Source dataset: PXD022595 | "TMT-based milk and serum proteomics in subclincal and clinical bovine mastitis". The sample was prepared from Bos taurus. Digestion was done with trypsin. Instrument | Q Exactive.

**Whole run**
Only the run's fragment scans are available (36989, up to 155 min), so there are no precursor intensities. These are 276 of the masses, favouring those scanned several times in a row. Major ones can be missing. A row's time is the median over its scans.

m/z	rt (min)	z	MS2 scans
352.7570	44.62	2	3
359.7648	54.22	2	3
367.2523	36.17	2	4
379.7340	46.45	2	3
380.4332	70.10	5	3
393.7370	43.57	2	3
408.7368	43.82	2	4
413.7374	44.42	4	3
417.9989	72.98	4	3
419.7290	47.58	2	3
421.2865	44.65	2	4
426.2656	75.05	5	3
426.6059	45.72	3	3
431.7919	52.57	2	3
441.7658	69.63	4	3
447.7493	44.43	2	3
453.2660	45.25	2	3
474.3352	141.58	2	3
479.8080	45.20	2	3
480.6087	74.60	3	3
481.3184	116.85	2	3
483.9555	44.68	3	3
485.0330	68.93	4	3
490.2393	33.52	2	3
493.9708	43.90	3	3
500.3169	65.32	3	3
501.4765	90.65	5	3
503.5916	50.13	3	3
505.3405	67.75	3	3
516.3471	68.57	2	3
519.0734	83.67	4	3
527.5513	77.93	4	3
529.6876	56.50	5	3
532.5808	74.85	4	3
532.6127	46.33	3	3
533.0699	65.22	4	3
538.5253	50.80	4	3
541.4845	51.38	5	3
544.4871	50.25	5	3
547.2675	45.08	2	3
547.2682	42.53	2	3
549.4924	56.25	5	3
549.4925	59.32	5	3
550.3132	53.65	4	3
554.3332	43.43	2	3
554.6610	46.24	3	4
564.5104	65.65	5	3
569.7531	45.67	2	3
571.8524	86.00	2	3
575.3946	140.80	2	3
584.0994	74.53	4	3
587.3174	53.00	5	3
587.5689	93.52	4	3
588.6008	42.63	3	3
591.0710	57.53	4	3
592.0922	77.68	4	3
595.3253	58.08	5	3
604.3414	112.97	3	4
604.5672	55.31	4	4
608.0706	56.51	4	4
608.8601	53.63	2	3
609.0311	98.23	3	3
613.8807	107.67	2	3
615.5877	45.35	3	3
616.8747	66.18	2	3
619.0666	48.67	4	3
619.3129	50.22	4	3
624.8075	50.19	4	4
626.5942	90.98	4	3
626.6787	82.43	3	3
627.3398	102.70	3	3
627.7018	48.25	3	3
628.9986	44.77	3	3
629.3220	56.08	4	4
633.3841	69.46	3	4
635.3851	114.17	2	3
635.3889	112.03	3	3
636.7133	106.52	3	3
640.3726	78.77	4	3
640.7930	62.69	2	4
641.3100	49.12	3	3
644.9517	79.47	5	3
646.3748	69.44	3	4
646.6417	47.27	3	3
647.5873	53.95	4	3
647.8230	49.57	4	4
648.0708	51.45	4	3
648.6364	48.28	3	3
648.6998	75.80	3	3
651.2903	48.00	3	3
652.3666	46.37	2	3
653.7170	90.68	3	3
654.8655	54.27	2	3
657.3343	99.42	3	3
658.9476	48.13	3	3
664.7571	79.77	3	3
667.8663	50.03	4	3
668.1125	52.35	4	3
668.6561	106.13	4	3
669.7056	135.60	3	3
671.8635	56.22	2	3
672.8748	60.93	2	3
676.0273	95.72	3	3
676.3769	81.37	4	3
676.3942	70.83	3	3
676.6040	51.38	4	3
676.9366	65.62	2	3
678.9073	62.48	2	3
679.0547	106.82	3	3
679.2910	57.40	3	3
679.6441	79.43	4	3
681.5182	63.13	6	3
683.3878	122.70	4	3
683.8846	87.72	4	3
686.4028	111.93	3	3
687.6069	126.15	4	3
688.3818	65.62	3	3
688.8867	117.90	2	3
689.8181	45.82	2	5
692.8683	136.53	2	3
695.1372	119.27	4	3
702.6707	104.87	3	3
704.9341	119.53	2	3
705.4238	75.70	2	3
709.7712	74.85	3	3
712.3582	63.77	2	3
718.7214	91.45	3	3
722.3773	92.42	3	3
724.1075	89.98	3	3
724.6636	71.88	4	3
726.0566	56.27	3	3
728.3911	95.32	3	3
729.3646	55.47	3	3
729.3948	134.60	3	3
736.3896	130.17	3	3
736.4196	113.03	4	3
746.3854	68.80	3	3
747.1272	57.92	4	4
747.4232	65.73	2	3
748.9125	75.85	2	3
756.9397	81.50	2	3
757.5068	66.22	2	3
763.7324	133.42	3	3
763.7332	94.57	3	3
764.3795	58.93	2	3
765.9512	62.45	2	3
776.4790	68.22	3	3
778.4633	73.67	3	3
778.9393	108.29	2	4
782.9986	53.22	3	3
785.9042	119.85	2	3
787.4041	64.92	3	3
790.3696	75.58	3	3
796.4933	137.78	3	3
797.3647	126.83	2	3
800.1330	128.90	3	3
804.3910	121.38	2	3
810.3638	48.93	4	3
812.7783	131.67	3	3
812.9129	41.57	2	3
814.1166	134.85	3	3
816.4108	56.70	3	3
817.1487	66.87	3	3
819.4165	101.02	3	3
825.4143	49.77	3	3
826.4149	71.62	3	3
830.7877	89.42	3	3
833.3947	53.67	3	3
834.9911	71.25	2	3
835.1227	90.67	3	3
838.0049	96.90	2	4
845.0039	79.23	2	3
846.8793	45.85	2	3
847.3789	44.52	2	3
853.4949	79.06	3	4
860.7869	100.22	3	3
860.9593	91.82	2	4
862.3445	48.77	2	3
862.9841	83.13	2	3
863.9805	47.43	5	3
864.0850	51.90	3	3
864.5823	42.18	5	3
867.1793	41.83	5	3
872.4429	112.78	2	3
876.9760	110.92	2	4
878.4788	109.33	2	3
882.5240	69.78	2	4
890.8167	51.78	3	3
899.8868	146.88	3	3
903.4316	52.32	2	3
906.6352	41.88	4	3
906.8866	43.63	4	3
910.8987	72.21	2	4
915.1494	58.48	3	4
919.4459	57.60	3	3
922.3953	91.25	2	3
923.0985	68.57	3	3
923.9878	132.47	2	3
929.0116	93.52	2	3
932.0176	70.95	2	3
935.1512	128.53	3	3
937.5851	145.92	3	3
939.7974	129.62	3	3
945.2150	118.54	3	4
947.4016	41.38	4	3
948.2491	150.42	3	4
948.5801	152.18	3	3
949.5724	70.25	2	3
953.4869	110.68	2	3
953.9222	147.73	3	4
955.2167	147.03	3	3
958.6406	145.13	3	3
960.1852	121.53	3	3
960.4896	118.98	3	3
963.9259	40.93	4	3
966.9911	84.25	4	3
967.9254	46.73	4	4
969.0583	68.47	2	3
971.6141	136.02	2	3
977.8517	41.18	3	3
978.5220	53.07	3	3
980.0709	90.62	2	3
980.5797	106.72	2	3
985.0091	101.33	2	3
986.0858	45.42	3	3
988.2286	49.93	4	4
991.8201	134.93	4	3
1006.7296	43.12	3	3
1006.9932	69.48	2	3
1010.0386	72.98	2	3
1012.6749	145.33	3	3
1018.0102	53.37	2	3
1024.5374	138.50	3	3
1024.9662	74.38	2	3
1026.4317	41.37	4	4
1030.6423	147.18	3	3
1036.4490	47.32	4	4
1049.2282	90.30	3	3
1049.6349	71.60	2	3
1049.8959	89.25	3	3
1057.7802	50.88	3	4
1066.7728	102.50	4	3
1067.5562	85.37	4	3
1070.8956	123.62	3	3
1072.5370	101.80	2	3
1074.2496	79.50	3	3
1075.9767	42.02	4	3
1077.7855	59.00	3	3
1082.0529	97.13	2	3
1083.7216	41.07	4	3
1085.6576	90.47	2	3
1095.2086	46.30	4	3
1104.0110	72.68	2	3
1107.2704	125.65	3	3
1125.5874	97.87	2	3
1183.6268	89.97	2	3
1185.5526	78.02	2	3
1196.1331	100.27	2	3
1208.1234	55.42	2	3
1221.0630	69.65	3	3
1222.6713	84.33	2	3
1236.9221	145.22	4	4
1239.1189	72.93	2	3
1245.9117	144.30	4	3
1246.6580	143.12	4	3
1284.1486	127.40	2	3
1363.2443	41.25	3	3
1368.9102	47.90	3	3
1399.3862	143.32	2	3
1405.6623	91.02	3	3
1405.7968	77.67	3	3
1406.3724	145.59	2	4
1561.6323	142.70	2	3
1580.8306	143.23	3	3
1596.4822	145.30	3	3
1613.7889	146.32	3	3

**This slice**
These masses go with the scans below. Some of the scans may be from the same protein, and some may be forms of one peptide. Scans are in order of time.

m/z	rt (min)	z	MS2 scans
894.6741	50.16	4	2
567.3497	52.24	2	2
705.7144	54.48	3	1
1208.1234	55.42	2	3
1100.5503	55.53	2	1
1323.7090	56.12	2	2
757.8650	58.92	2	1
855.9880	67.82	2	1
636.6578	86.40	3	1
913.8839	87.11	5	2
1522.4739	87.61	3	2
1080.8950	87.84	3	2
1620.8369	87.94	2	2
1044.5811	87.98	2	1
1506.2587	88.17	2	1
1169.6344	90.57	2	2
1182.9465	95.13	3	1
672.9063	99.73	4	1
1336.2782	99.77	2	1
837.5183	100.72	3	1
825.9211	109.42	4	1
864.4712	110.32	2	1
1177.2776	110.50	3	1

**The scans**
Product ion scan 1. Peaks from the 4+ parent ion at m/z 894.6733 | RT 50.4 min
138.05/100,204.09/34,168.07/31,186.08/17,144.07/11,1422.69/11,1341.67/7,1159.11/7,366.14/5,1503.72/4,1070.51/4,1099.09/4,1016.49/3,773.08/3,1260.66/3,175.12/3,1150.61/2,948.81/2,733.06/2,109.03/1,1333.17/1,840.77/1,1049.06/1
Ion assignments: no ion series assigned
Putative IDs: no reliable match

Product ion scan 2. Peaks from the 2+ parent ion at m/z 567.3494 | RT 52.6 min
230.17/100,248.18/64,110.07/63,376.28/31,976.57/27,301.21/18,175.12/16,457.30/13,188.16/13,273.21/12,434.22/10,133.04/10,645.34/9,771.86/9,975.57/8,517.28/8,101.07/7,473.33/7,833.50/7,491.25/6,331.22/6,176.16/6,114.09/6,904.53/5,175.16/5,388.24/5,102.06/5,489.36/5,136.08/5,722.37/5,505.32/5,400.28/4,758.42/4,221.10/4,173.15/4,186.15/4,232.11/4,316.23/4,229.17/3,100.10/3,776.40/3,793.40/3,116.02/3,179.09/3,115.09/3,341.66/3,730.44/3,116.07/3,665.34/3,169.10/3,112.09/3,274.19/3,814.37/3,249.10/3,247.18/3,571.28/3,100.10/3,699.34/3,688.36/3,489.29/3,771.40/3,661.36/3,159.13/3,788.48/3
Ion assignments:
y1 +K[TMT6plex] 376.28
y2 +P 473.33
y6 833.50
b1 +[TMT6plex]-A 301.21
b2 +S 388.24
b3 +T 489.29
b6 +TAP 758.42
a1 273.21
whole tag 230.17
Putative IDs:
1. [TMT6plex]-ASTTAPK[TMT6plex] (0.55)

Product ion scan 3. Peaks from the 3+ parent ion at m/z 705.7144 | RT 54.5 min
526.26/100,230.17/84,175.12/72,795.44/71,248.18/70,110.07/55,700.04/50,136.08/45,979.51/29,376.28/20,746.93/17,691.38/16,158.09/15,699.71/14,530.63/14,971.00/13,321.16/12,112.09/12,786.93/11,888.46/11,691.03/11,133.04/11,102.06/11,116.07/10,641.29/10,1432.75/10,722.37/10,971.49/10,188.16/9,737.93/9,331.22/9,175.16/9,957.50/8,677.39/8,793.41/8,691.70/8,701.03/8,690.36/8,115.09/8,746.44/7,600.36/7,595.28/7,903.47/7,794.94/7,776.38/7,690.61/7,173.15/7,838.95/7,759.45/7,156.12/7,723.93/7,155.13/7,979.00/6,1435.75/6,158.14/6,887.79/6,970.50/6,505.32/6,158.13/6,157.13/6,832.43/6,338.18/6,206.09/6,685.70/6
Ion assignments:
y1 +R 175.12
y2 +Y 338.18
y4 +ST 526.26
y5 +N[Deamidated] 641.29
b1 +[TMT6plex]-T 331.22
b6^2+ 600.36
b8^2+ +QF 737.93
b9^2+ +N[Deamidated] 795.44
b10^2+ +S 838.95
b12^2+ +TY 971.00
y1-NH3 158.09
y2-NH3 321.16
b9-NH3^2+ 786.93
prec-H2O^3+ 699.71
prec-NH3^3+ 700.04
Imm-E 102.06
Imm-R-NH3 112.09
Imm-Y 136.08
whole tag 230.17
Putative IDs:
1. [TMT6plex]-TK[TMT6plex]PREEQFN[Deamidated]STYR (0.99)

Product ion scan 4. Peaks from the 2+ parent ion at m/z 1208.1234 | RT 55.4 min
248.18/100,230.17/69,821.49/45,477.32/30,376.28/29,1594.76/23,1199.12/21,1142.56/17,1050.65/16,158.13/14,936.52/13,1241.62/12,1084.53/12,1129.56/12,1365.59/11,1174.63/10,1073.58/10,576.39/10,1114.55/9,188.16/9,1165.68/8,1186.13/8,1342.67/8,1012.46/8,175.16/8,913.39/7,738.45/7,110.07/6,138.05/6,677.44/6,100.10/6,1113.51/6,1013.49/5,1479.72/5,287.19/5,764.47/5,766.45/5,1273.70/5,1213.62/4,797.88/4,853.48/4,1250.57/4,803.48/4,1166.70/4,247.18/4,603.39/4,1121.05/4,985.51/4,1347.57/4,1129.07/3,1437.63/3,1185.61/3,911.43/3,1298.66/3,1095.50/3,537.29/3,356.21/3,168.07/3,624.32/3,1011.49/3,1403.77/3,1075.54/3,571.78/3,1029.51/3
Ion assignments:
y1 +K[TMT6plex] 376.28
y2 +T 477.32
y3 +V 576.39
y4 +T 677.44
y5 +S 764.47
y6 +G 821.49
b12^2+ 797.88
y6-H2O 803.48
Imm-H 110.07
whole tag 230.17
Putative IDs:
1. SK[TMT6plex]GSYSC[Carbamidomethyl]EVTHEGSTVTK[TMT6plex] (0.85)

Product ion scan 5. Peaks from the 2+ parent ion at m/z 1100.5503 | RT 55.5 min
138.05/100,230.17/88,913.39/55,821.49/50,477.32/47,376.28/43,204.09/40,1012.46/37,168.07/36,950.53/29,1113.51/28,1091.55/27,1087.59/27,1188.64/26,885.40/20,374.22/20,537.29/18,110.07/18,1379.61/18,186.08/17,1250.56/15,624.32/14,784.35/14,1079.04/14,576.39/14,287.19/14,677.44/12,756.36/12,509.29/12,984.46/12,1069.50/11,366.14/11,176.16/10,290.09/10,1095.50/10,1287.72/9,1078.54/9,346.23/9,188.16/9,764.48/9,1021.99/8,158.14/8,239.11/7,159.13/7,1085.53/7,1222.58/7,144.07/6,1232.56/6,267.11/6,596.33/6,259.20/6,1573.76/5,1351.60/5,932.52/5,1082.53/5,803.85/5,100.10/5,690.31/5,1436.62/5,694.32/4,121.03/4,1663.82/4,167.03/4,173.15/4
Compared with scan 4, the neutral mass is about 215.15 Da lighter. The peaks in common include scan 4's y1, y2, y3, y4, y5 and y6. Shifted by that mass, divided by the ion's charge: scan 4's b12^2+ to 690.31 (b10^2+ here).
Ion assignments:
y1 +K[TMT6plex] 376.28
y2 +T 477.32
y3 +V 576.39
y4 +T 677.44
y5 +S 764.48
y6 +G 821.49
y7 +E 950.53
y8 +H 1087.59
y9 +T 1188.64
y10 +V 1287.72
y13 +SC[Carbamidomethyl]E 1663.82
b1 +[TMT6plex]-G 287.19
b2 +S 374.22
b3 +Y 537.29
b4 +S 624.32
b5 +C[Carbamidomethyl] 784.35
b6 +E 913.39
b7 +V 1012.46
b8 +T 1113.51
b9 +H 1250.56
b10 +E 1379.61
b10^2+ 690.31
b11 +G 1436.62
y7-H2O 932.52
b8-H2O 1095.50
b9-H2O 1232.56
b13-H2O^2+ 803.85
a1 259.20
a2 346.23
a3 509.29
a4 596.33
a5 756.36
a6 885.40
a7 984.46
prec-H2O^2+ 1091.55
int(TH) 239.11
int(HE) 267.11
Imm-H 110.07
whole tag 230.17
Putative IDs:
1. [TMT6plex]-GSYSC[Carbamidomethyl]EVTHEGSTVTK[TMT6plex] (0.99)

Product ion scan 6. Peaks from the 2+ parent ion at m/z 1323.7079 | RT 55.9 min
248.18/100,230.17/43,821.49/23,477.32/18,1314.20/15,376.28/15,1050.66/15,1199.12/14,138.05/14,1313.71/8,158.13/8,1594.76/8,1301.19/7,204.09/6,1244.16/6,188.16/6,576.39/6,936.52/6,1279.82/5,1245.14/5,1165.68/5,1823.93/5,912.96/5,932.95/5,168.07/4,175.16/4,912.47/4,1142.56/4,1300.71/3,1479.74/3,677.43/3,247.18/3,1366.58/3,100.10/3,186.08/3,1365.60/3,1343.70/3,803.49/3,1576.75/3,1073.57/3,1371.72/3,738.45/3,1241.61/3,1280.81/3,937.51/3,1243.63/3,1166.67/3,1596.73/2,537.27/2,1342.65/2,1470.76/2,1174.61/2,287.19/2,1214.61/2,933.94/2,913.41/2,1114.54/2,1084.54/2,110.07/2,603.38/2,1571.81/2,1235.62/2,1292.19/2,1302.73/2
Ion assignments:
y1 +K[TMT6plex] 376.28
y2 +T 477.32
y3 +V 576.39
y4 +T 677.43
y6 +GS 821.49
b16^2+ 1084.54
y6-H2O 803.49
Imm-H 110.07
whole tag 230.17
Putative IDs:
1. [TMT6plex]-SK[TMT6plex]GSYSC[Carbamidomethyl]EVTHEGSTVTK[TMT6plex] with an M+2 precursor (0.80)

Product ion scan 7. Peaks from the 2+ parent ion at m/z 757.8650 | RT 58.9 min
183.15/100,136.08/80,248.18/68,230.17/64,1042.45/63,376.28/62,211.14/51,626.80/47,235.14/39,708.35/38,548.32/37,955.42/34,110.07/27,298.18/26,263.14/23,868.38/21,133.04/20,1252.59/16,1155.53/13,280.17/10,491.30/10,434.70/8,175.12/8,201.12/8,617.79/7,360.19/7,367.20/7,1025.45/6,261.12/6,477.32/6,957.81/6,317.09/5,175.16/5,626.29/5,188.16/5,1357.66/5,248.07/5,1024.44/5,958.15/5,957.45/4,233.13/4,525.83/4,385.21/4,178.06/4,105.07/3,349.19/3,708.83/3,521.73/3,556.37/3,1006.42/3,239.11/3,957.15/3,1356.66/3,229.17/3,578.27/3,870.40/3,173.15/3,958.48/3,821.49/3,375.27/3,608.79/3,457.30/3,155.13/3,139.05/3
Ion assignments:
y1 +K[TMT6plex] 376.28
y2 +D 491.30
y3 +G 548.32
y4 +C[Carbamidomethyl] 708.35
y5 +C[Carbamidomethyl] 868.38
y5^2+ 434.70
y6 +S 955.42
y7 +S 1042.45
y7^2+ 521.73
y8 +L 1155.53
y8^2+ 578.27
y9 +P 1252.59
y9^2+ 626.80
b2 +VY 263.14
b3 +P 360.19
y9-H2O^2+ 617.79
b9-H2O 1006.42
a2 235.14
int(PL-CO) 183.15
int(LS) 201.12
int(PL) 211.14
int(YP-CO) 233.13
int(SC[Carbamidomethyl]) 248.07
int(YP) 261.12
int(PLS-H2O) 280.17
int(PLS) 298.18
int(PLSS) 385.21
Imm-C(cam) 133.04
Imm-Y 136.08
whole tag 230.17
Putative IDs:
1. VYPLSSC[Carbamidomethyl]C[Carbamidomethyl]GDK[TMT6plex] (0.99)

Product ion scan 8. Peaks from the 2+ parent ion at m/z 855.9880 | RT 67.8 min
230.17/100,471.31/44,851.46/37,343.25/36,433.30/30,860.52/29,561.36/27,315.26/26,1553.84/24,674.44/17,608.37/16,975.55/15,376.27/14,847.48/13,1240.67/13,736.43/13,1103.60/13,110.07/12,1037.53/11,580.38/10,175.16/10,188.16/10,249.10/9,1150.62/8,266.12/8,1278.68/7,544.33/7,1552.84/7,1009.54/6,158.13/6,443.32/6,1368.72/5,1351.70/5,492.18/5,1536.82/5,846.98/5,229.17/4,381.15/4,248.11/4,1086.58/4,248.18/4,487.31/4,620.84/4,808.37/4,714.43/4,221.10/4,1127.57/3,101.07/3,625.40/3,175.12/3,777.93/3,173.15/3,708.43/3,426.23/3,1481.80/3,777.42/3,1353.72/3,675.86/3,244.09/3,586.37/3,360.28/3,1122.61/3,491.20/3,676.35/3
Ion assignments:
y1 +K[TMT6plex] 376.27
y2 +G 433.30
y3 +Q 561.36
y4 +L 674.44
y5 +W 860.52
y6 +D 975.55
y7 +Q 1103.60
y8 +H 1240.67
y8^2+ 620.84
y9 +Q 1368.72
b1 +[TMT6plex]-I 343.25
b2 +Q 471.31
b3 +H 608.37
b4 +Q 736.43
b5 +D 851.46
b5^2+ 426.23
b6 +W 1037.53
b7 +L 1150.62
b8 +Q 1278.68
y3-NH3 544.33
y7-NH3 1086.58
y9-NH3 1351.70
y9-H2O^2+ 675.86
y9-NH3^2+ 676.35
a1 315.26
a2 443.32
a3 580.38
a4 708.43
a6 1009.54
prec-H2O^2+ 846.98
prec-NH3^2+ 847.48
int(QD) 244.09
int(QH) 266.12
int(HQD) 381.15
Imm-Q 101.07
Imm-H 110.07
whole tag 230.17
Putative IDs:
1. [TMT6plex]-IQHQDWLQGK[TMT6plex] (0.99)

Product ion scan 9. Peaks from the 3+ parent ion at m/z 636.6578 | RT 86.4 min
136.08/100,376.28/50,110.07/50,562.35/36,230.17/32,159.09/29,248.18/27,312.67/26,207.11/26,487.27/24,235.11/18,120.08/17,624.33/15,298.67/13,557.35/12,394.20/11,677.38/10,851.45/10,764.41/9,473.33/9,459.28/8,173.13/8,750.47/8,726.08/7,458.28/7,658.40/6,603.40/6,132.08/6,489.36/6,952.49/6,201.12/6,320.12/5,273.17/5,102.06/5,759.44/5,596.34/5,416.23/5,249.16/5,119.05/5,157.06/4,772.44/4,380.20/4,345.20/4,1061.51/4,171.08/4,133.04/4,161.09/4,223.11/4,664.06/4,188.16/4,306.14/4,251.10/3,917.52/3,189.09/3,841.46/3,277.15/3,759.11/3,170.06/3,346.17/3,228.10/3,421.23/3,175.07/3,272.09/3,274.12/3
Ion assignments:
y1 +K[TMT6plex] 376.28
y2 +W 562.35
y3 +D 677.38
y4 +S 764.41
y5 +S 851.45
y6 +T 952.49
b2 +YA 235.11
b3 +A 306.14
y2-NH3^2+ 273.17
a2 207.11
int(SS-H2O) 157.06
int(TS-CO) 161.09
int(TS-H2O) 171.08
int(LS-CO) 173.13
int(SS) 175.07
int(TS) 189.09
int(LS) 201.12
int(SY-CO) 223.11
int(YL-CO) 249.16
int(SY) 251.10
int(YL) 277.15
Imm-Y 136.08
Imm-W 159.09
whole tag 230.17
Putative IDs:
1. YAASSYLSLTSSDWK[TMT6plex] (0.99)

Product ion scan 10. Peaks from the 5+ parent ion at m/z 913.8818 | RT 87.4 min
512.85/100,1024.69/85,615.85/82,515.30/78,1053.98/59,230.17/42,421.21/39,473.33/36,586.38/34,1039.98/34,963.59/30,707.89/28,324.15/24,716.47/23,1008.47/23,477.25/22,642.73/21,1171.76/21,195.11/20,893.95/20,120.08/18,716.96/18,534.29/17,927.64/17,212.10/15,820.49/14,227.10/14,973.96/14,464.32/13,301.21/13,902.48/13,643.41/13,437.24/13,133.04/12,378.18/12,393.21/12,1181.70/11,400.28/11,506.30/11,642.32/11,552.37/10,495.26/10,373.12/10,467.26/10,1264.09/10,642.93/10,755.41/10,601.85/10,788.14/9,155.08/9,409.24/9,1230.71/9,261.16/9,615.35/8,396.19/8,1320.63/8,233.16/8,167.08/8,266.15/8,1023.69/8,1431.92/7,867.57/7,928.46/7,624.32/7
Ion assignments:
y2 +PK[TMT6plex] 473.33
y4 +PK[TMT6plex] 927.64
y4^2+ 464.32
y5 +P 1024.69
y5^2+ 512.85
y6 +F 1171.76
y6^2+ 586.38
y7^2+ +I 642.93
y8 +F 1431.92
y14^2+ 963.59
y14^3+ 642.73
y18^2+ 1181.70
y18^3+ 788.14
y19^3+ +P 820.49
b1 +[TMT6plex]-A 301.21
b2 +V 400.28
b3 +D 515.30
b7^2+ 615.85
b9^2+ +PS 707.89
b12^2+ +PC[Carbamidomethyl]D 893.95
b13^2+ +C[Carbamidomethyl] 973.96
b14^2+ +C[Carbamidomethyl] 1053.98
b18^2+ 1264.09
b19^2+ +L 1320.63
int(PG) 155.08
int(PP) 195.11
int(PGG) 212.10
int(PE) 227.10
int(FI-CO) 233.16
int(FI) 261.16
int(PPE) 324.15
int(PC[Carbamidomethyl]D) 373.12
int(PGGPS) 396.19
int(PPPE) 421.21
int(PPEL) 437.24
int(PGGPSV) 495.26
int(PPPEL) 534.29
int(PPK[TMT6plex]) 552.37
int(C[Carbamidomethyl]K[TMT6plex]P) 615.35
Imm-F 120.08
Imm-C(cam) 133.04
whole tag 230.17
Putative IDs:
1. [TMT6plex]-AVDPTC[Carbamidomethyl]K[TMT6plex]PSPC[Carbamidomethyl]DC[Carbamidomethyl]C[Carbamidomethyl]PPPELPGGPSVFIFPPK[TMT6plex]PK[TMT6plex] (0.99)

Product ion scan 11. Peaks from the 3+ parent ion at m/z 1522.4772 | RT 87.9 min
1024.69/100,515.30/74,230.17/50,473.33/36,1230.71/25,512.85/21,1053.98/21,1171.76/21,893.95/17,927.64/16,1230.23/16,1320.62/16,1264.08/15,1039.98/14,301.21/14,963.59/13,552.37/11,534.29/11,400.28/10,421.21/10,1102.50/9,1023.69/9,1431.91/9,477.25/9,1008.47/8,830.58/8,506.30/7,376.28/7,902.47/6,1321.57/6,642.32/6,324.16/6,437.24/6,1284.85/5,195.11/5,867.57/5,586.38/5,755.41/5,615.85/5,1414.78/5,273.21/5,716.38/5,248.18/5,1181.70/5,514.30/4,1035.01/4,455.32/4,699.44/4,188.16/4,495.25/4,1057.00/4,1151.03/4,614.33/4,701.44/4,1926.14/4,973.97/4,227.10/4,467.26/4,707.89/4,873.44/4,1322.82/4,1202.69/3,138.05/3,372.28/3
The same neutral mass as scan 10, in a different charge state. Shared peaks include that scan's y4, y5, y5^2+, y6, y6^2+, y8, y14^2+ and y18^2+.
Ion assignments:
y1 +K[TMT6plex] 376.28
y2 +P 473.33
y3 +K[TMT6plex] 830.58
y4 +P 927.64
y5 +P 1024.69
y5^2+ 512.85
y6 +F 1171.76
y6^2+ 586.38
y7 +I 1284.85
y8 +F 1431.91
y14^2+ 963.59
y18^2+ 1181.70
y19^2+ +P 1230.23
b1 +[TMT6plex]-A 301.21
b2 +V 400.28
b3 +D 515.30
b6 +PTC[Carbamidomethyl] 873.44
b7^2+ +K[TMT6plex] 615.85
b9 +PS 1414.78
b9^2+ 707.89
b12^2+ +PC[Carbamidomethyl]D 893.95
b13^2+ +C[Carbamidomethyl] 973.97
b14^2+ +C[Carbamidomethyl] 1053.98
b15^2+ +P 1102.50
b16^2+ +P 1151.03
b18^2+ +PE 1264.08
b19^2+ +L 1320.62
y2-H2O 455.32
a1 273.21
a2 372.28
int(PP) 195.11
int(PE) 227.10
int(PPE) 324.16
int(PPPE) 421.21
int(PPEL) 437.24
int(PGGPSV) 495.25
int(PPPEL) 534.29
int(PPK[TMT6plex]) 552.37
int(FPPK[TMT6plex]) 699.44
whole tag 230.17
Putative IDs:
1. [TMT6plex]-AVDPTC[Carbamidomethyl]K[TMT6plex]PSPC[Carbamidomethyl]DC[Carbamidomethyl]C[Carbamidomethyl]PPPELPGGPSVFIFPPK[TMT6plex]PK[TMT6plex] (0.90)

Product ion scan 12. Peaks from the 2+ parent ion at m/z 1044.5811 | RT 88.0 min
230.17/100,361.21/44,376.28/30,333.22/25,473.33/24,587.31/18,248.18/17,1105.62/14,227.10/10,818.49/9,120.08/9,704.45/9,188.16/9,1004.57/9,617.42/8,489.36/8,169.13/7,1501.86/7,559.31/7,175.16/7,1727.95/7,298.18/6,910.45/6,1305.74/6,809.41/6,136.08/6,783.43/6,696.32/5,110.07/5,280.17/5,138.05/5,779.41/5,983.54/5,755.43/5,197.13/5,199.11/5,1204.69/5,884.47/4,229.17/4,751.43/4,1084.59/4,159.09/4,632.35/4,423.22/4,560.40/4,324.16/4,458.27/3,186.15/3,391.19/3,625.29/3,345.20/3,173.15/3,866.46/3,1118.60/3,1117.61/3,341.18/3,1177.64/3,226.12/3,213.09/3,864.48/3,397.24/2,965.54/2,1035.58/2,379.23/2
Ion assignments:
y1 +K[TMT6plex] 376.28
y2 +L 489.36
y3 +A 560.40
y4 +G 617.42
y5 +S 704.45
y6 +N 818.49
y7 +W 1004.57
y8 +T 1105.62
y9 +V 1204.69
y10 +T 1305.74
y12 +PV 1501.86
y12^2+ 751.43
y14 +PE 1727.95
y14^2+ 864.48
b1 +[TMT6plex]-M 361.21
b2 +P 458.27
b3 +E 587.31
b5 +PV 783.43
b6 +T 884.47
b7 +V 983.54
b8 +T 1084.59
b6-H2O 866.46
b7-H2O 965.54
a1 333.22
a3 559.31
a5 755.43
prec-H2O^2+ 1035.58
int(PV-CO) 169.13
int(PV) 197.13
int(PE-CO) 199.11
int(PE) 227.10
int(PVT-H2O) 280.17
int(PVT) 298.18
int(PEP) 324.16
int(PVTV) 397.24
int(PEPV) 423.22
Imm-W 159.09
whole tag 230.17
Putative IDs:
1. [TMT6plex]-MPEPVTVTWNSGALK[TMT6plex] (0.99)

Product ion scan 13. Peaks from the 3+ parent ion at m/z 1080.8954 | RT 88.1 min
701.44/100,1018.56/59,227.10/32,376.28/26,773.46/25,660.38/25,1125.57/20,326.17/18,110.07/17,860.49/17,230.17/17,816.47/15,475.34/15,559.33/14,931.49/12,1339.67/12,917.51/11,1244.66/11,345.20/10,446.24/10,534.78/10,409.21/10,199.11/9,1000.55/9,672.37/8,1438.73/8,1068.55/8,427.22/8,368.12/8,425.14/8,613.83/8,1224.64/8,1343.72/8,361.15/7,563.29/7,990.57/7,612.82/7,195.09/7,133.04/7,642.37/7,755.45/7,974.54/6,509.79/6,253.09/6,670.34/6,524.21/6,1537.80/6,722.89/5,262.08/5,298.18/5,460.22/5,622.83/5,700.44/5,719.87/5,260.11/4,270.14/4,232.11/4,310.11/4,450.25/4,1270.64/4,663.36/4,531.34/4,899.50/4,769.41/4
Ion assignments:
y1 +K[TMT6plex] 376.28
y2 +V 475.34
y4 +PE 701.44
y5 +D 816.47
y6 +D 931.49
y7 +H 1068.55
y7^2+ 534.78
y8 +G 1125.57
y8^2+ 563.29
y9 +V 1224.64
y9^2+ 612.82
y10 +D 1339.67
y10^2+ 670.34
y11 +V 1438.73
y11^2+ 719.87
y12 +V 1537.80
y12^2+ 769.41
b1 +[TMT6plex]-D 345.20
b2 +T 446.24
b3 +L 559.33
b4 +T 660.38
b5 +I 773.46
b6 +S 860.49
b7 +G 917.51
b8 +T 1018.56
b10 +PE 1244.66
b11 +V 1343.72
b4-H2O 642.37
b5-H2O 755.45
b7-H2O 899.50
b8-H2O 1000.55
a3 531.34
a8 990.57
int(GH) 195.09
int(TP) 199.11
int(PE) 227.10
int(C[Carbamidomethyl]V-CO) 232.11
int(HD) 253.09
int(C[Carbamidomethyl]V) 260.11
int(TC[Carbamidomethyl]) 262.08
int(GHD) 310.11
int(PEV) 326.17
int(VTC[Carbamidomethyl]) 361.15
int(HDD) 368.12
int(GHDD) 425.14
int(TPEV) 427.22
int(VTC[Carbamidomethyl]V) 460.22
Imm-H 110.07
Imm-C(cam) 133.04
whole tag 230.17
Putative IDs:
1. [TMT6plex]-DTLTISGTPEVTC[Carbamidomethyl]VVVDVGHDDPEVK[TMT6plex] (0.99)

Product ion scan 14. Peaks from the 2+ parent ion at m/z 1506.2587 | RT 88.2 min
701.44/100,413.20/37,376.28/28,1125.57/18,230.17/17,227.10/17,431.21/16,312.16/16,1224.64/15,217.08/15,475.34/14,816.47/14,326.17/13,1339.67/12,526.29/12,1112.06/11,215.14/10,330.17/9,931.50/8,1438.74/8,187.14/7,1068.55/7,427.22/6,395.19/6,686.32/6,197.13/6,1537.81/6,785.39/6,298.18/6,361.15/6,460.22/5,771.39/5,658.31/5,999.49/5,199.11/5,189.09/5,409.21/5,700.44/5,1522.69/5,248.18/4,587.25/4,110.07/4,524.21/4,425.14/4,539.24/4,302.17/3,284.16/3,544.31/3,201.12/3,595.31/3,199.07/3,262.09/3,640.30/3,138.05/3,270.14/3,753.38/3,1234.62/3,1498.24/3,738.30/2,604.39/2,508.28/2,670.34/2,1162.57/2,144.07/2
Relative to scan 13, the neutral mass is about 229.16 Da lighter. The peaks in common include scan 13's y5, y6, y7, y8, y9, y10, y11 and y12. Shifted by that mass: scan 13's b2 to 217.08, b3 to 330.17, b4 to 431.21.
Ion assignments:
y1 +K[TMT6plex] 376.28
y2 +V 475.34
y3 +E 604.39
y4 +P 701.44
y5 +D 816.47
y6 +D 931.50
y7 +H 1068.55
y8 +G 1125.57
y9 +V 1224.64
y10 +D 1339.67
y11 +V 1438.74
y12 +V 1537.81
y18^2+ 1112.06
y21^2+ +SGT 1234.62
b2 +DT 217.08
b3 +L 330.17
b4 +T 431.21
b2-H2O 199.07
b3-H2O 312.16
b4-H2O 413.20
b5-H2O 526.29
b7-H2O 670.34
b8-H2O 771.39
a2 189.09
a3 302.17
int(TL-CO) 187.14
int(TL-H2O) 197.13
int(TP) 199.11
int(IS) 201.12
int(TL) 215.14
int(PE) 227.10
int(TC[Carbamidomethyl]) 262.09
int(PEV) 326.17
int(VTC[Carbamidomethyl]) 361.15
int(GHDD) 425.14
int(TPEV) 427.22
int(VTC[Carbamidomethyl]V) 460.22
int(PEVTC[Carbamidomethyl]) 587.25
int(PEVTC[Carbamidomethyl]V) 686.32
Imm-H 110.07
whole tag 230.17
Putative IDs:
1. DTLTISGTPEVTC[Carbamidomethyl]VVVDVGHDDPEVK[TMT6plex] (0.99)

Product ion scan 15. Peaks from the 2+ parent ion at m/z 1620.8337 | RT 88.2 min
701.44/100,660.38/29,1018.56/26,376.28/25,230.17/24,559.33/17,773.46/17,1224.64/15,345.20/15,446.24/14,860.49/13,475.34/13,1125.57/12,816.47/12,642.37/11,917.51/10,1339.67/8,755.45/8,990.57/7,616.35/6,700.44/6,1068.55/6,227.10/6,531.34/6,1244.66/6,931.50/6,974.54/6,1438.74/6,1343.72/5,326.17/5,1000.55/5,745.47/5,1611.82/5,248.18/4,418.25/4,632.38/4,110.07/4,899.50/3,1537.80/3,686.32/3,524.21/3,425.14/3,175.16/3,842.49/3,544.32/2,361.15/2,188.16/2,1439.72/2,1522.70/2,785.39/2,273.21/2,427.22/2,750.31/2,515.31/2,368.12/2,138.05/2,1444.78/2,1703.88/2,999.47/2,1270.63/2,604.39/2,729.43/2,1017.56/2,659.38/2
Same neutral mass as scan 13, at another charge and at about the same time. The peaks in common include that scan's y5, y6, y7, y8, y9, y10, y11 and y12.
Ion assignments:
y1 +K[TMT6plex] 376.28
y2 +V 475.34
y3 +E 604.39
y4 +P 701.44
y5 +D 816.47
y6 +D 931.50
y7 +H 1068.55
y8 +G 1125.57
y9 +V 1224.64
y10 +D 1339.67
y11 +V 1438.74
y12 +V 1537.80
b1 +[TMT6plex]-D 345.20
b2 +T 446.24
b3 +L 559.33
b4 +T 660.38
b5 +I 773.46
b6 +S 860.49
b7 +G 917.51
b8 +T 1018.56
b10 +PE 1244.66
b11 +V 1343.72
b12 +T 1444.78
b14 +C[Carbamidomethyl]V 1703.88
b22^2+ 1270.63
b4-H2O 642.37
b5-H2O 755.45
b6-H2O 842.49
b7-H2O 899.50
b8-H2O 1000.55
a2 418.25
a3 531.34
a4 632.38
a5 745.47
a8 990.57
prec-H2O^2+ 1611.82
int(PE) 227.10
int(PEV) 326.17
int(VTC[Carbamidomethyl]) 361.15
int(HDD) 368.12
int(GHDD) 425.14
int(TPEV) 427.22
int(PEVTC[Carbamidomethyl]V) 686.32
Imm-H 110.07
whole tag 230.17
Putative IDs:
1. [TMT6plex]-DTLTISGTPEVTC[Carbamidomethyl]VVVDVGHDDPEVK[TMT6plex] (0.99)

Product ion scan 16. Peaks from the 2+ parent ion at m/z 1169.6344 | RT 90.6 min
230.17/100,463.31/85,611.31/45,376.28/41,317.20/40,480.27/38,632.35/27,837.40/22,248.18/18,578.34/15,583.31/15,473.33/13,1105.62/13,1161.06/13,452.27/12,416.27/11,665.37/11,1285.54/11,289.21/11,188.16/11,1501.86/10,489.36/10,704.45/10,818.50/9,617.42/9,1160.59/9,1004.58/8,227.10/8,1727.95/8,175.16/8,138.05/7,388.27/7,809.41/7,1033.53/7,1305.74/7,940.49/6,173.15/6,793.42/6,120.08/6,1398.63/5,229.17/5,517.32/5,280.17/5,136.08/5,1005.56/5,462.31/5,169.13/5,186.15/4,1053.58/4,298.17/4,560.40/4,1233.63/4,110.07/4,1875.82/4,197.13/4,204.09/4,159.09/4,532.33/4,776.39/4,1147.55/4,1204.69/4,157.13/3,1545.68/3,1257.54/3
Against scan 12, this peptide measures about 250.11 Da heavier. Shared peaks include scan 12's y5, y6, y7, y8, y9, y10, y12 and y14. Shifted by that mass: scan 12's b1 to 611.31 (b3 here), b3 to 837.40 (b5 here), b5 to 1033.53 (b7 here), b7 to 1233.63 (b9 here).
Ion assignments:
y1 +K[TMT6plex] 376.28
y2 +L 489.36
y4 +GA 617.42
y5 +S 704.45
y6 +N 818.50
y7 +W 1004.58
y8 +T 1105.62
y9 +V 1204.69
y10 +T 1305.74
y12 +PV 1501.86
y14 +PE 1727.95
b1 +[TMT6plex]-S 317.20
b2 +Y 480.27
b3 +M 611.31
b5 +PE 837.40
b7 +PV 1033.53
b9 +TV 1233.63
a1 289.21
a2 452.27
a3 583.31
a5 809.41
int(PV-CO) 169.13
int(PV) 197.13
int(PE) 227.10
int(PVT-H2O) 280.17
int(PVT) 298.17
Imm-Y 136.08
Imm-W 159.09
whole tag 230.17
Putative IDs:
1. [TMT6plex]-SYMPEPVTVTWNSGALK[TMT6plex] (0.99)

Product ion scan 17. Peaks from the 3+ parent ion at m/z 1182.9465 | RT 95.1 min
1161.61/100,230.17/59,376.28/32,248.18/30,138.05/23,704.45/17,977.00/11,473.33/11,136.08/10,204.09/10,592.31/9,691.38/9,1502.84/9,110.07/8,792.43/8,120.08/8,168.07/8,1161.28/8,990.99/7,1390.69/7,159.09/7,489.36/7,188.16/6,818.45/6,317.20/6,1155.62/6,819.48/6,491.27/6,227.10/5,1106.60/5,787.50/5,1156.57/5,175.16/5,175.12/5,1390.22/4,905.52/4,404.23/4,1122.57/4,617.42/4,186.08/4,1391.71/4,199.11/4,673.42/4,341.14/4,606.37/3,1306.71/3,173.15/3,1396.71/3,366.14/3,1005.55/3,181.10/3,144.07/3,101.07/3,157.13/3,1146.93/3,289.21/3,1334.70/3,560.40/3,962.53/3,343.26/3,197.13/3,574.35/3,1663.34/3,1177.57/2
Compared with scan 16, this peptide measures about 1208.56 Da heavier. Recurring here: that scan's b1, y1, y2, y4 and y5.
Ion assignments:
y1 +K[TMT6plex] 376.28
y2 +L 489.36
y3 +A 560.40
y4 +G 617.42
y5 +S 704.45
y6 +N[Deamidated] 819.48
y7 +W 1005.55
y8 +T 1106.60
y10 +TV 1306.71
y12 +PV 1502.84
y19^2+ 1156.57
b1 +[TMT6plex]-S 317.20
b2 +S 404.23
b3 +S 491.27
b4 +T 592.31
b5 +V 691.38
b6 +T 792.43
b7 +L 905.52
b8 +G 962.53
b9 +C[Carbamidomethyl] 1122.57
b11 +LV 1334.70
a1 289.21
prec-CH4SO^3+ 1161.61
Imm-Y 136.08
Imm-W 159.09
whole tag 230.17
Putative IDs:
1. [TMT6plex]-SSSTVTLGC[Carbamidomethyl]LVSSYM[Oxidation]PEPVTVTWN[Deamidated]SGALK[TMT6plex] (0.90)
2. [TMT6plex]-SSSTVTLGC[Carbamidomethyl]LVSSYMP[Oxidation]EPVTVTWN[Deamidated]SGALK[TMT6plex] (0.10)
The site of the modification is ambiguous.

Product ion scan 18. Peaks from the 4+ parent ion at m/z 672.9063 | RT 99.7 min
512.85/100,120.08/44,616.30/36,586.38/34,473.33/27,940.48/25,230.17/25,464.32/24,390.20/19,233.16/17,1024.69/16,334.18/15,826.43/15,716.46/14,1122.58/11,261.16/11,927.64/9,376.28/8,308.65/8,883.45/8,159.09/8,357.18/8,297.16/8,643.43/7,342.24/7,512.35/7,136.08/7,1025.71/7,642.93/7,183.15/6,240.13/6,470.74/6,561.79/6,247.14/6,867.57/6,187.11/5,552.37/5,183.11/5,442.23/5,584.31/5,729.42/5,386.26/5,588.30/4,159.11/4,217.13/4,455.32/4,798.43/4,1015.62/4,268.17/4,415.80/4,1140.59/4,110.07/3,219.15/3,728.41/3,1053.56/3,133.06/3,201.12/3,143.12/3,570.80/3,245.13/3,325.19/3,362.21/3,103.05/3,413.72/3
Relative to scan 10, this peptide measures about 1876.78 Da lighter. The peaks in common include that scan's y2, y4, y4^2+, y5, y5^2+, y6^2+ and y7^2+.
Ion assignments:
y1 +K[TMT6plex] 376.28
y2 +P 473.33
y3^2+ +K[TMT6plex] 415.80
y4 +P 927.64
y4^2+ 464.32
y5 +P 1024.69
y5^2+ 512.85
y5^3+ 342.24
y6^2+ +F 586.38
y7^2+ +I 642.93
y8^2+ +F 716.46
y2-H2O 455.32
int(SV-CO) 159.11
int(SV) 187.11
int(FP-CO) 217.13
int(VF-CO) 219.15
int(FI-CO) 233.16
int(FP) 245.13
int(VF) 247.14
int(FI) 261.16
int(LPG) 268.17
int(LPGG) 325.19
int(SVF) 334.18
int(PPK[TMT6plex]) 552.37
Imm-F 120.08
whole tag 230.17
y7^2+ isotope 643.43
Putative IDs:
1. [TMT6plex]-PPPELPGGPSVFIFPPK[TMT6plex]PK[TMT6plex] (0.90)

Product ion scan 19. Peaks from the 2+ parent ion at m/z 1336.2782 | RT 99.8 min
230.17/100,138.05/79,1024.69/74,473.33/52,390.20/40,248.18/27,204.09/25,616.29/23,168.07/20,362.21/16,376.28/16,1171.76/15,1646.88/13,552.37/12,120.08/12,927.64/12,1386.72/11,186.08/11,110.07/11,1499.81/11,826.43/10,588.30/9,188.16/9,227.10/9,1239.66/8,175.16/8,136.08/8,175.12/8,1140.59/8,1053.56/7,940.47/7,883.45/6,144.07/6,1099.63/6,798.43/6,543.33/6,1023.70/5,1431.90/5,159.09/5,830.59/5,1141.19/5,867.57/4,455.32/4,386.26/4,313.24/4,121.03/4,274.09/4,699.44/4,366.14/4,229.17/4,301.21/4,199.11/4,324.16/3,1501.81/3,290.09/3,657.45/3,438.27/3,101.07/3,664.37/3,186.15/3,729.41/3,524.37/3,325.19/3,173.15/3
Ion assignments:
y1 +K[TMT6plex] 376.28
y2 +P 473.33
y3 +K[TMT6plex] 830.59
y4 +P 927.64
y5 +P 1024.69
y6 +F 1171.76
y8 +FI 1431.90
y17^2+ 1141.19
b1 +[TMT6plex]-C[Carbamidomethyl] 390.20
b3 +PE 616.29
b5 +PL 826.43
b6 +G 883.45
b7 +G 940.47
b8 +L 1053.56
b9 +S 1140.59
b10 +V 1239.66
b11 +F 1386.72
b12 +I 1499.81
b13 +F 1646.88
b16^2+ +PPK[TMT6plex] 1099.63
y2-H2O 455.32
a1 362.21
a3 588.30
a5 798.43
int(PE-CO) 199.11
int(PE) 227.10
int(PEP) 324.16
int(PLGG) 325.19
int(PLGGL) 438.27
int(PPK[TMT6plex]) 552.37
int(FPPK[TMT6plex]) 699.44
Imm-F 120.08
whole tag 230.17
Putative IDs:
1. [TMT6plex]-C[Carbamidomethyl]PEPLGGLSVFIFPPK[TMT6plex]PK[TMT6plex] with an M+1 precursor (0.90)

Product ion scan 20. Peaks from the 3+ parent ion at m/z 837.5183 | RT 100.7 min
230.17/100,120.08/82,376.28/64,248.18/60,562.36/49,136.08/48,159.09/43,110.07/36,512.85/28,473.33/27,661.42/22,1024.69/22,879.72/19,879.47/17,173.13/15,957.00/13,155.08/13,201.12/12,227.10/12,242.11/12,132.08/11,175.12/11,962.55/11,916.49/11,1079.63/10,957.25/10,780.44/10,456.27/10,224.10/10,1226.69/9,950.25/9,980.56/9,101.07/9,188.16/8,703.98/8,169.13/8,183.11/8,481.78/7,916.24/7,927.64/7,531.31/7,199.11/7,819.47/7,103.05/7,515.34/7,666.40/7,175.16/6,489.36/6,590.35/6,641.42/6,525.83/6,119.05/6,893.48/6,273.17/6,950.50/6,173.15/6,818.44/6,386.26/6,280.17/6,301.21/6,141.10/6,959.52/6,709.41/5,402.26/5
Ion assignments:
y1 +K[TMT6plex] 376.28
y2 +P 473.33
y4 +PK[TMT6plex] 927.64
y5 +P 1024.69
y5^2+ 512.85
b2 +[TMT6plex]-PE 456.27
b4 +PL 666.40
b6 +GG 780.44
b8 +LS 980.56
b9 +V 1079.63
b10 +F 1226.69
b8-H2O 962.55
Imm-F 120.08
whole tag 230.17
Putative IDs:
1. [TMT6plex]-PEPLGGLSVFIFPPK[TMT6plex]PK[TMT6plex] (0.99)

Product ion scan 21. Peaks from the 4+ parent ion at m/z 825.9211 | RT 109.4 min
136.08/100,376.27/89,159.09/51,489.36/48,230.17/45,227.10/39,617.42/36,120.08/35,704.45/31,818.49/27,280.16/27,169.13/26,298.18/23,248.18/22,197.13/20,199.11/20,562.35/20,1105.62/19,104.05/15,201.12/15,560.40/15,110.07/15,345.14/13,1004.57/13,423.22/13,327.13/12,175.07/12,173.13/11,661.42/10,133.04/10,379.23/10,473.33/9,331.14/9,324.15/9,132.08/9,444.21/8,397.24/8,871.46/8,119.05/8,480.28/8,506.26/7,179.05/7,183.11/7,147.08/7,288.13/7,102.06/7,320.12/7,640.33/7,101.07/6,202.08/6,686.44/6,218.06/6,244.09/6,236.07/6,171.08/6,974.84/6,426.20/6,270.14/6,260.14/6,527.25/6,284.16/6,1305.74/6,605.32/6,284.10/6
Relative to scan 16, this peptide measures about 962.40 Da heavier. Shared peaks include scan 16's y1, y2, y4, y5, y6, y7, y8 and y10.
Ion assignments:
y1 +K[TMT6plex] 376.27
y2 +L 489.36
y3 +A 560.40
y4 +G 617.42
y5 +S 704.45
y6 +N 818.49
y7 +W 1004.57
y8 +T 1105.62
y10 +TV 1305.74
b2 +SS 175.07
y5-H2O 686.44
b3-H2O 244.09
b4-H2O 345.14
b5-H2O 444.21
a2 147.08
int(PV-CO) 169.13
int(TV-CO) 173.13
int(TV-H2O) 183.11
int(PV) 197.13
int(PE-CO) 199.11
int(TV) 201.12
int(NS) 202.08
int(GC[Carbamidomethyl]) 218.06
int(PE) 227.10
int(TW-CO) 260.14
int(PVT-H2O) 280.16
int(TW) 288.13
int(PVT) 298.18
int(PEP) 324.15
int(LGC[Carbamidomethyl]) 331.14
int(PVTV) 397.24
int(PEPV) 423.22
Imm-E 102.06
Imm-M 104.05
Imm-C(cam) 133.04
Imm-Y 136.08
Imm-W 159.09
whole tag 230.17
Putative IDs:
1. SSSTVTLGC[Carbamidomethyl]LVSSYMPEPVTVTWNSGALK[TMT6plex] (0.90)

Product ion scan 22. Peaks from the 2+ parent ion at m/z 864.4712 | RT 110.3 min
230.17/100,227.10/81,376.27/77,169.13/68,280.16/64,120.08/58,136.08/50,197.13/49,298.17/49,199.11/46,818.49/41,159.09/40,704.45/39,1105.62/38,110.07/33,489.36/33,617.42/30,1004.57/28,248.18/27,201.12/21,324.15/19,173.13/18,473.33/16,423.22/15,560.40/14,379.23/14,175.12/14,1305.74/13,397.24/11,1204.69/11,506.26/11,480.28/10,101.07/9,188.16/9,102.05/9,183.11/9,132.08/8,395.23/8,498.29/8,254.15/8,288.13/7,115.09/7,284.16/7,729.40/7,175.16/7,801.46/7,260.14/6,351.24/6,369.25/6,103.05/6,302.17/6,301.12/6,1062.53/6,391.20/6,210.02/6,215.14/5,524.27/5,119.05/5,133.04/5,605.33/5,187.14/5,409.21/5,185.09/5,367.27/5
Against scan 12, the neutral mass is about 360.22 Da lighter. Recurring here: scan 12's y3, y4, y5, y6, y7, y8, y9 and y10.
Ion assignments:
y1 +K[TMT6plex] 376.27
y2 +L 489.36
y3 +A 560.40
y4 +G 617.42
y5 +S 704.45
y6 +N 818.49
y7 +W 1004.57
y8 +T 1105.62
y9 +V 1204.69
y10 +T 1305.74
b2 +PE 227.10
b3 +P 324.15
b4 +V 423.22
b5 +T 524.27
y6-NH3 801.46
b5-H2O 506.26
b6-H2O 605.33
a2 199.11
a4 395.23
int(PV-CO) 169.13
int(VT-CO) 173.13
int(VT-H2O) 183.11
int(PV) 197.13
int(VT) 201.12
int(TW-CO) 260.14
int(PVT-H2O) 280.16
int(TVT-H2O) 284.16
int(TW) 288.13
int(PVT) 298.17
int(TVT) 302.17
int(PVTV) 397.24
int(PVTVT) 498.29
Imm-E 102.05
Imm-W 159.09
whole tag 230.17
Putative IDs:
1. PEPVTVTWNSGALK[TMT6plex] (0.90)

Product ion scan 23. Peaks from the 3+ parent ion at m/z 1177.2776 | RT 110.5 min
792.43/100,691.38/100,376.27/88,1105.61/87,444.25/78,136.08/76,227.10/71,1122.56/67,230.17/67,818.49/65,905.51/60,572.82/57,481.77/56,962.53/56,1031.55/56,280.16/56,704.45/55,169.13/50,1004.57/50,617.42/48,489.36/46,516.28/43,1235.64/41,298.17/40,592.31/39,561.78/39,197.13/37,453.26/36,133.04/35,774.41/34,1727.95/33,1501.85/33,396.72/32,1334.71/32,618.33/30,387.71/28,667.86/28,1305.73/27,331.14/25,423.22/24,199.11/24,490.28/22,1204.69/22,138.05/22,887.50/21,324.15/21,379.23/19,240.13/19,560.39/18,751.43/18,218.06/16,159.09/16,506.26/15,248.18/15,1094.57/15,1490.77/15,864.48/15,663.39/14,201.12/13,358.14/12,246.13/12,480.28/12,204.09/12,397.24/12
Relative to scan 21, this peptide measures about 229.16 Da heavier. The peaks in common include scan 21's y2, y3, y4, y5, y6, y7, y8 and y10.
Ion assignments:
y1 +K[TMT6plex] 376.27
y2 +L 489.36
y3 +A 560.39
y4 +G 617.42
y5 +S 704.45
y6 +N 818.49
y7 +W 1004.57
y8 +T 1105.61
y9 +V 1204.69
y10 +T 1305.73
y12 +PV 1501.85
y12^2+ 751.43
y14 +PE 1727.95
y14^2+ 864.48
b4 592.31
b5 +V 691.38
b6 +T 792.43
b7 +L 905.51
b8 +G 962.53
b9 +C[Carbamidomethyl] 1122.56
b10 +L 1235.64
b11 +V 1334.71
b6-H2O 774.41
b7-H2O 887.50
b13-H2O 1490.77
a5 663.39
a9 1094.57
int(PV-CO) 169.13
int(PV) 197.13
int(PE-CO) 199.11
int(TV) 201.12
int(GC[Carbamidomethyl]) 218.06
int(PE) 227.10
int(PVT-H2O) 280.16
int(PVT) 298.17
int(PEP) 324.15
int(LGC[Carbamidomethyl]) 331.14
int(MPE) 358.14
int(PVTV) 397.24
int(PEPV) 423.22
Imm-C(cam) 133.04
Imm-Y 136.08
Imm-W 159.09
whole tag 230.17
Putative IDs:
1. [TMT6plex]-SSSTVTLGC[Carbamidomethyl]LVSSYMPEPVTVTWNSGALK[TMT6plex] (0.99)

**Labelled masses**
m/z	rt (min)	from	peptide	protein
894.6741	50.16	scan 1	unassigned	-
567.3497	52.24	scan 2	[TMT6plex]-ASTTAPK[TMT6plex] (uncertain)	Ig-like domain-containing protein (A0A3Q1M3L6), if the peptide is right
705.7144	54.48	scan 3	[TMT6plex]-TK[TMT6plex]PREEQFN[Deamidated]STYR	Ig-like domain-containing protein (A0A3Q1M3L6)
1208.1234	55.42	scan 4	SK[TMT6plex]GSYSC[Carbamidomethyl]EVTHEGSTVTK[TMT6plex]	IGL@
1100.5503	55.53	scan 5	[TMT6plex]-GSYSC[Carbamidomethyl]EVTHEGSTVTK[TMT6plex]	IGL@
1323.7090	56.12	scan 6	[TMT6plex]-SK[TMT6plex]GSYSC[Carbamidomethyl]EVTHEGSTVTK[TMT6plex] with an M+2 precursor (uncertain)	IGL@, if the peptide is right
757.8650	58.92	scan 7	VYPLSSC[Carbamidomethyl]C[Carbamidomethyl]GDK[TMT6plex]	Ig-like domain-containing protein (A0A3Q1M3L6)
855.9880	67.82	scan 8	[TMT6plex]-IQHQDWLQGK[TMT6plex]	a variant or close relative of Ig-like domain-containing protein (A0A3Q1M3L6)
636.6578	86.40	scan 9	YAASSYLSLTSSDWK[TMT6plex]	IGL@
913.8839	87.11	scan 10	[TMT6plex]-AVDPTC[Carbamidomethyl]K[TMT6plex]PSPC[Carbamidomethyl]DC[Carbamidomethyl]C[Carbamidomethyl]PPPELPGGPSVFIFPPK[TMT6plex]PK[TMT6plex]	Ig-like domain-containing protein (A0A3Q1M3L6)
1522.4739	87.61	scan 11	[TMT6plex]-AVDPTC[Carbamidomethyl]K[TMT6plex]PSPC[Carbamidomethyl]DC[Carbamidomethyl]C[Carbamidomethyl]PPPELPGGPSVFIFPPK[TMT6plex]PK[TMT6plex]	Ig-like domain-containing protein (A0A3Q1M3L6)
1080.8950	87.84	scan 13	[TMT6plex]-DTLTISGTPEVTC[Carbamidomethyl]VVVDVGHDDPEVK[TMT6plex]	Ig-like domain-containing protein (A0A3Q1M3L6)
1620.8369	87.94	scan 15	[TMT6plex]-DTLTISGTPEVTC[Carbamidomethyl]VVVDVGHDDPEVK[TMT6plex]	Ig-like domain-containing protein (A0A3Q1M3L6)
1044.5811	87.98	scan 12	[TMT6plex]-MPEPVTVTWNSGALK[TMT6plex]	Ig-like domain-containing protein (A0A3Q1M3L6)
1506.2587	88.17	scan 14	DTLTISGTPEVTC[Carbamidomethyl]VVVDVGHDDPEVK[TMT6plex]	Ig-like domain-containing protein (A0A3Q1M3L6)
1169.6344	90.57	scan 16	[TMT6plex]-SYMPEPVTVTWNSGALK[TMT6plex]	Ig-like domain-containing protein (A0A3Q1M3L6)
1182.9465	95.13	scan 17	[TMT6plex]-SSSTVTLGC[Carbamidomethyl]LVSSYM[Oxidation]PEPVTVTWN[Deamidated]SGALK[TMT6plex] (site uncertain)	Ig-like domain-containing protein (A0A3Q1M3L6)
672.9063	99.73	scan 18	[TMT6plex]-PPPELPGGPSVFIFPPK[TMT6plex]PK[TMT6plex]	Ig-like domain-containing protein (A0A3Q1M3L6)
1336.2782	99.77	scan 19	[TMT6plex]-C[Carbamidomethyl]PEPLGGLSVFIFPPK[TMT6plex]PK[TMT6plex] with an M+1 precursor	a variant or close relative of Ig-like domain-containing protein (A0A3Q1M3L6)
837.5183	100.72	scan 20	[TMT6plex]-PEPLGGLSVFIFPPK[TMT6plex]PK[TMT6plex]	a variant or close relative of Ig-like domain-containing protein (A0A3Q1M3L6)
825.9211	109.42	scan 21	SSSTVTLGC[Carbamidomethyl]LVSSYMPEPVTVTWNSGALK[TMT6plex]	Ig-like domain-containing protein (A0A3Q1M3L6)
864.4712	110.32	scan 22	PEPVTVTWNSGALK[TMT6plex]	Ig-like domain-containing protein (A0A3Q1M3L6)
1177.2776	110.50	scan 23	[TMT6plex]-SSSTVTLGC[Carbamidomethyl]LVSSYMPEPVTVTWNSGALK[TMT6plex]	Ig-like domain-containing protein (A0A3Q1M3L6)

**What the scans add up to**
- Scans 3, 7, 8, 10, 11, 12, 13, 14, 15, 16, 17, 18, 19, 20, 21, 22 and 23: 12 peptides of Ig-like domain-containing protein (A0A3Q1M3L6) or of its close relatives. Scan 2 may belong here too.
- Scans 4, 5 and 9: 3 peptides of IGL@ protein (IGL@, Q3T101). These scans cover residues 195-227 of its 235 residues. Scan 6 may belong here too.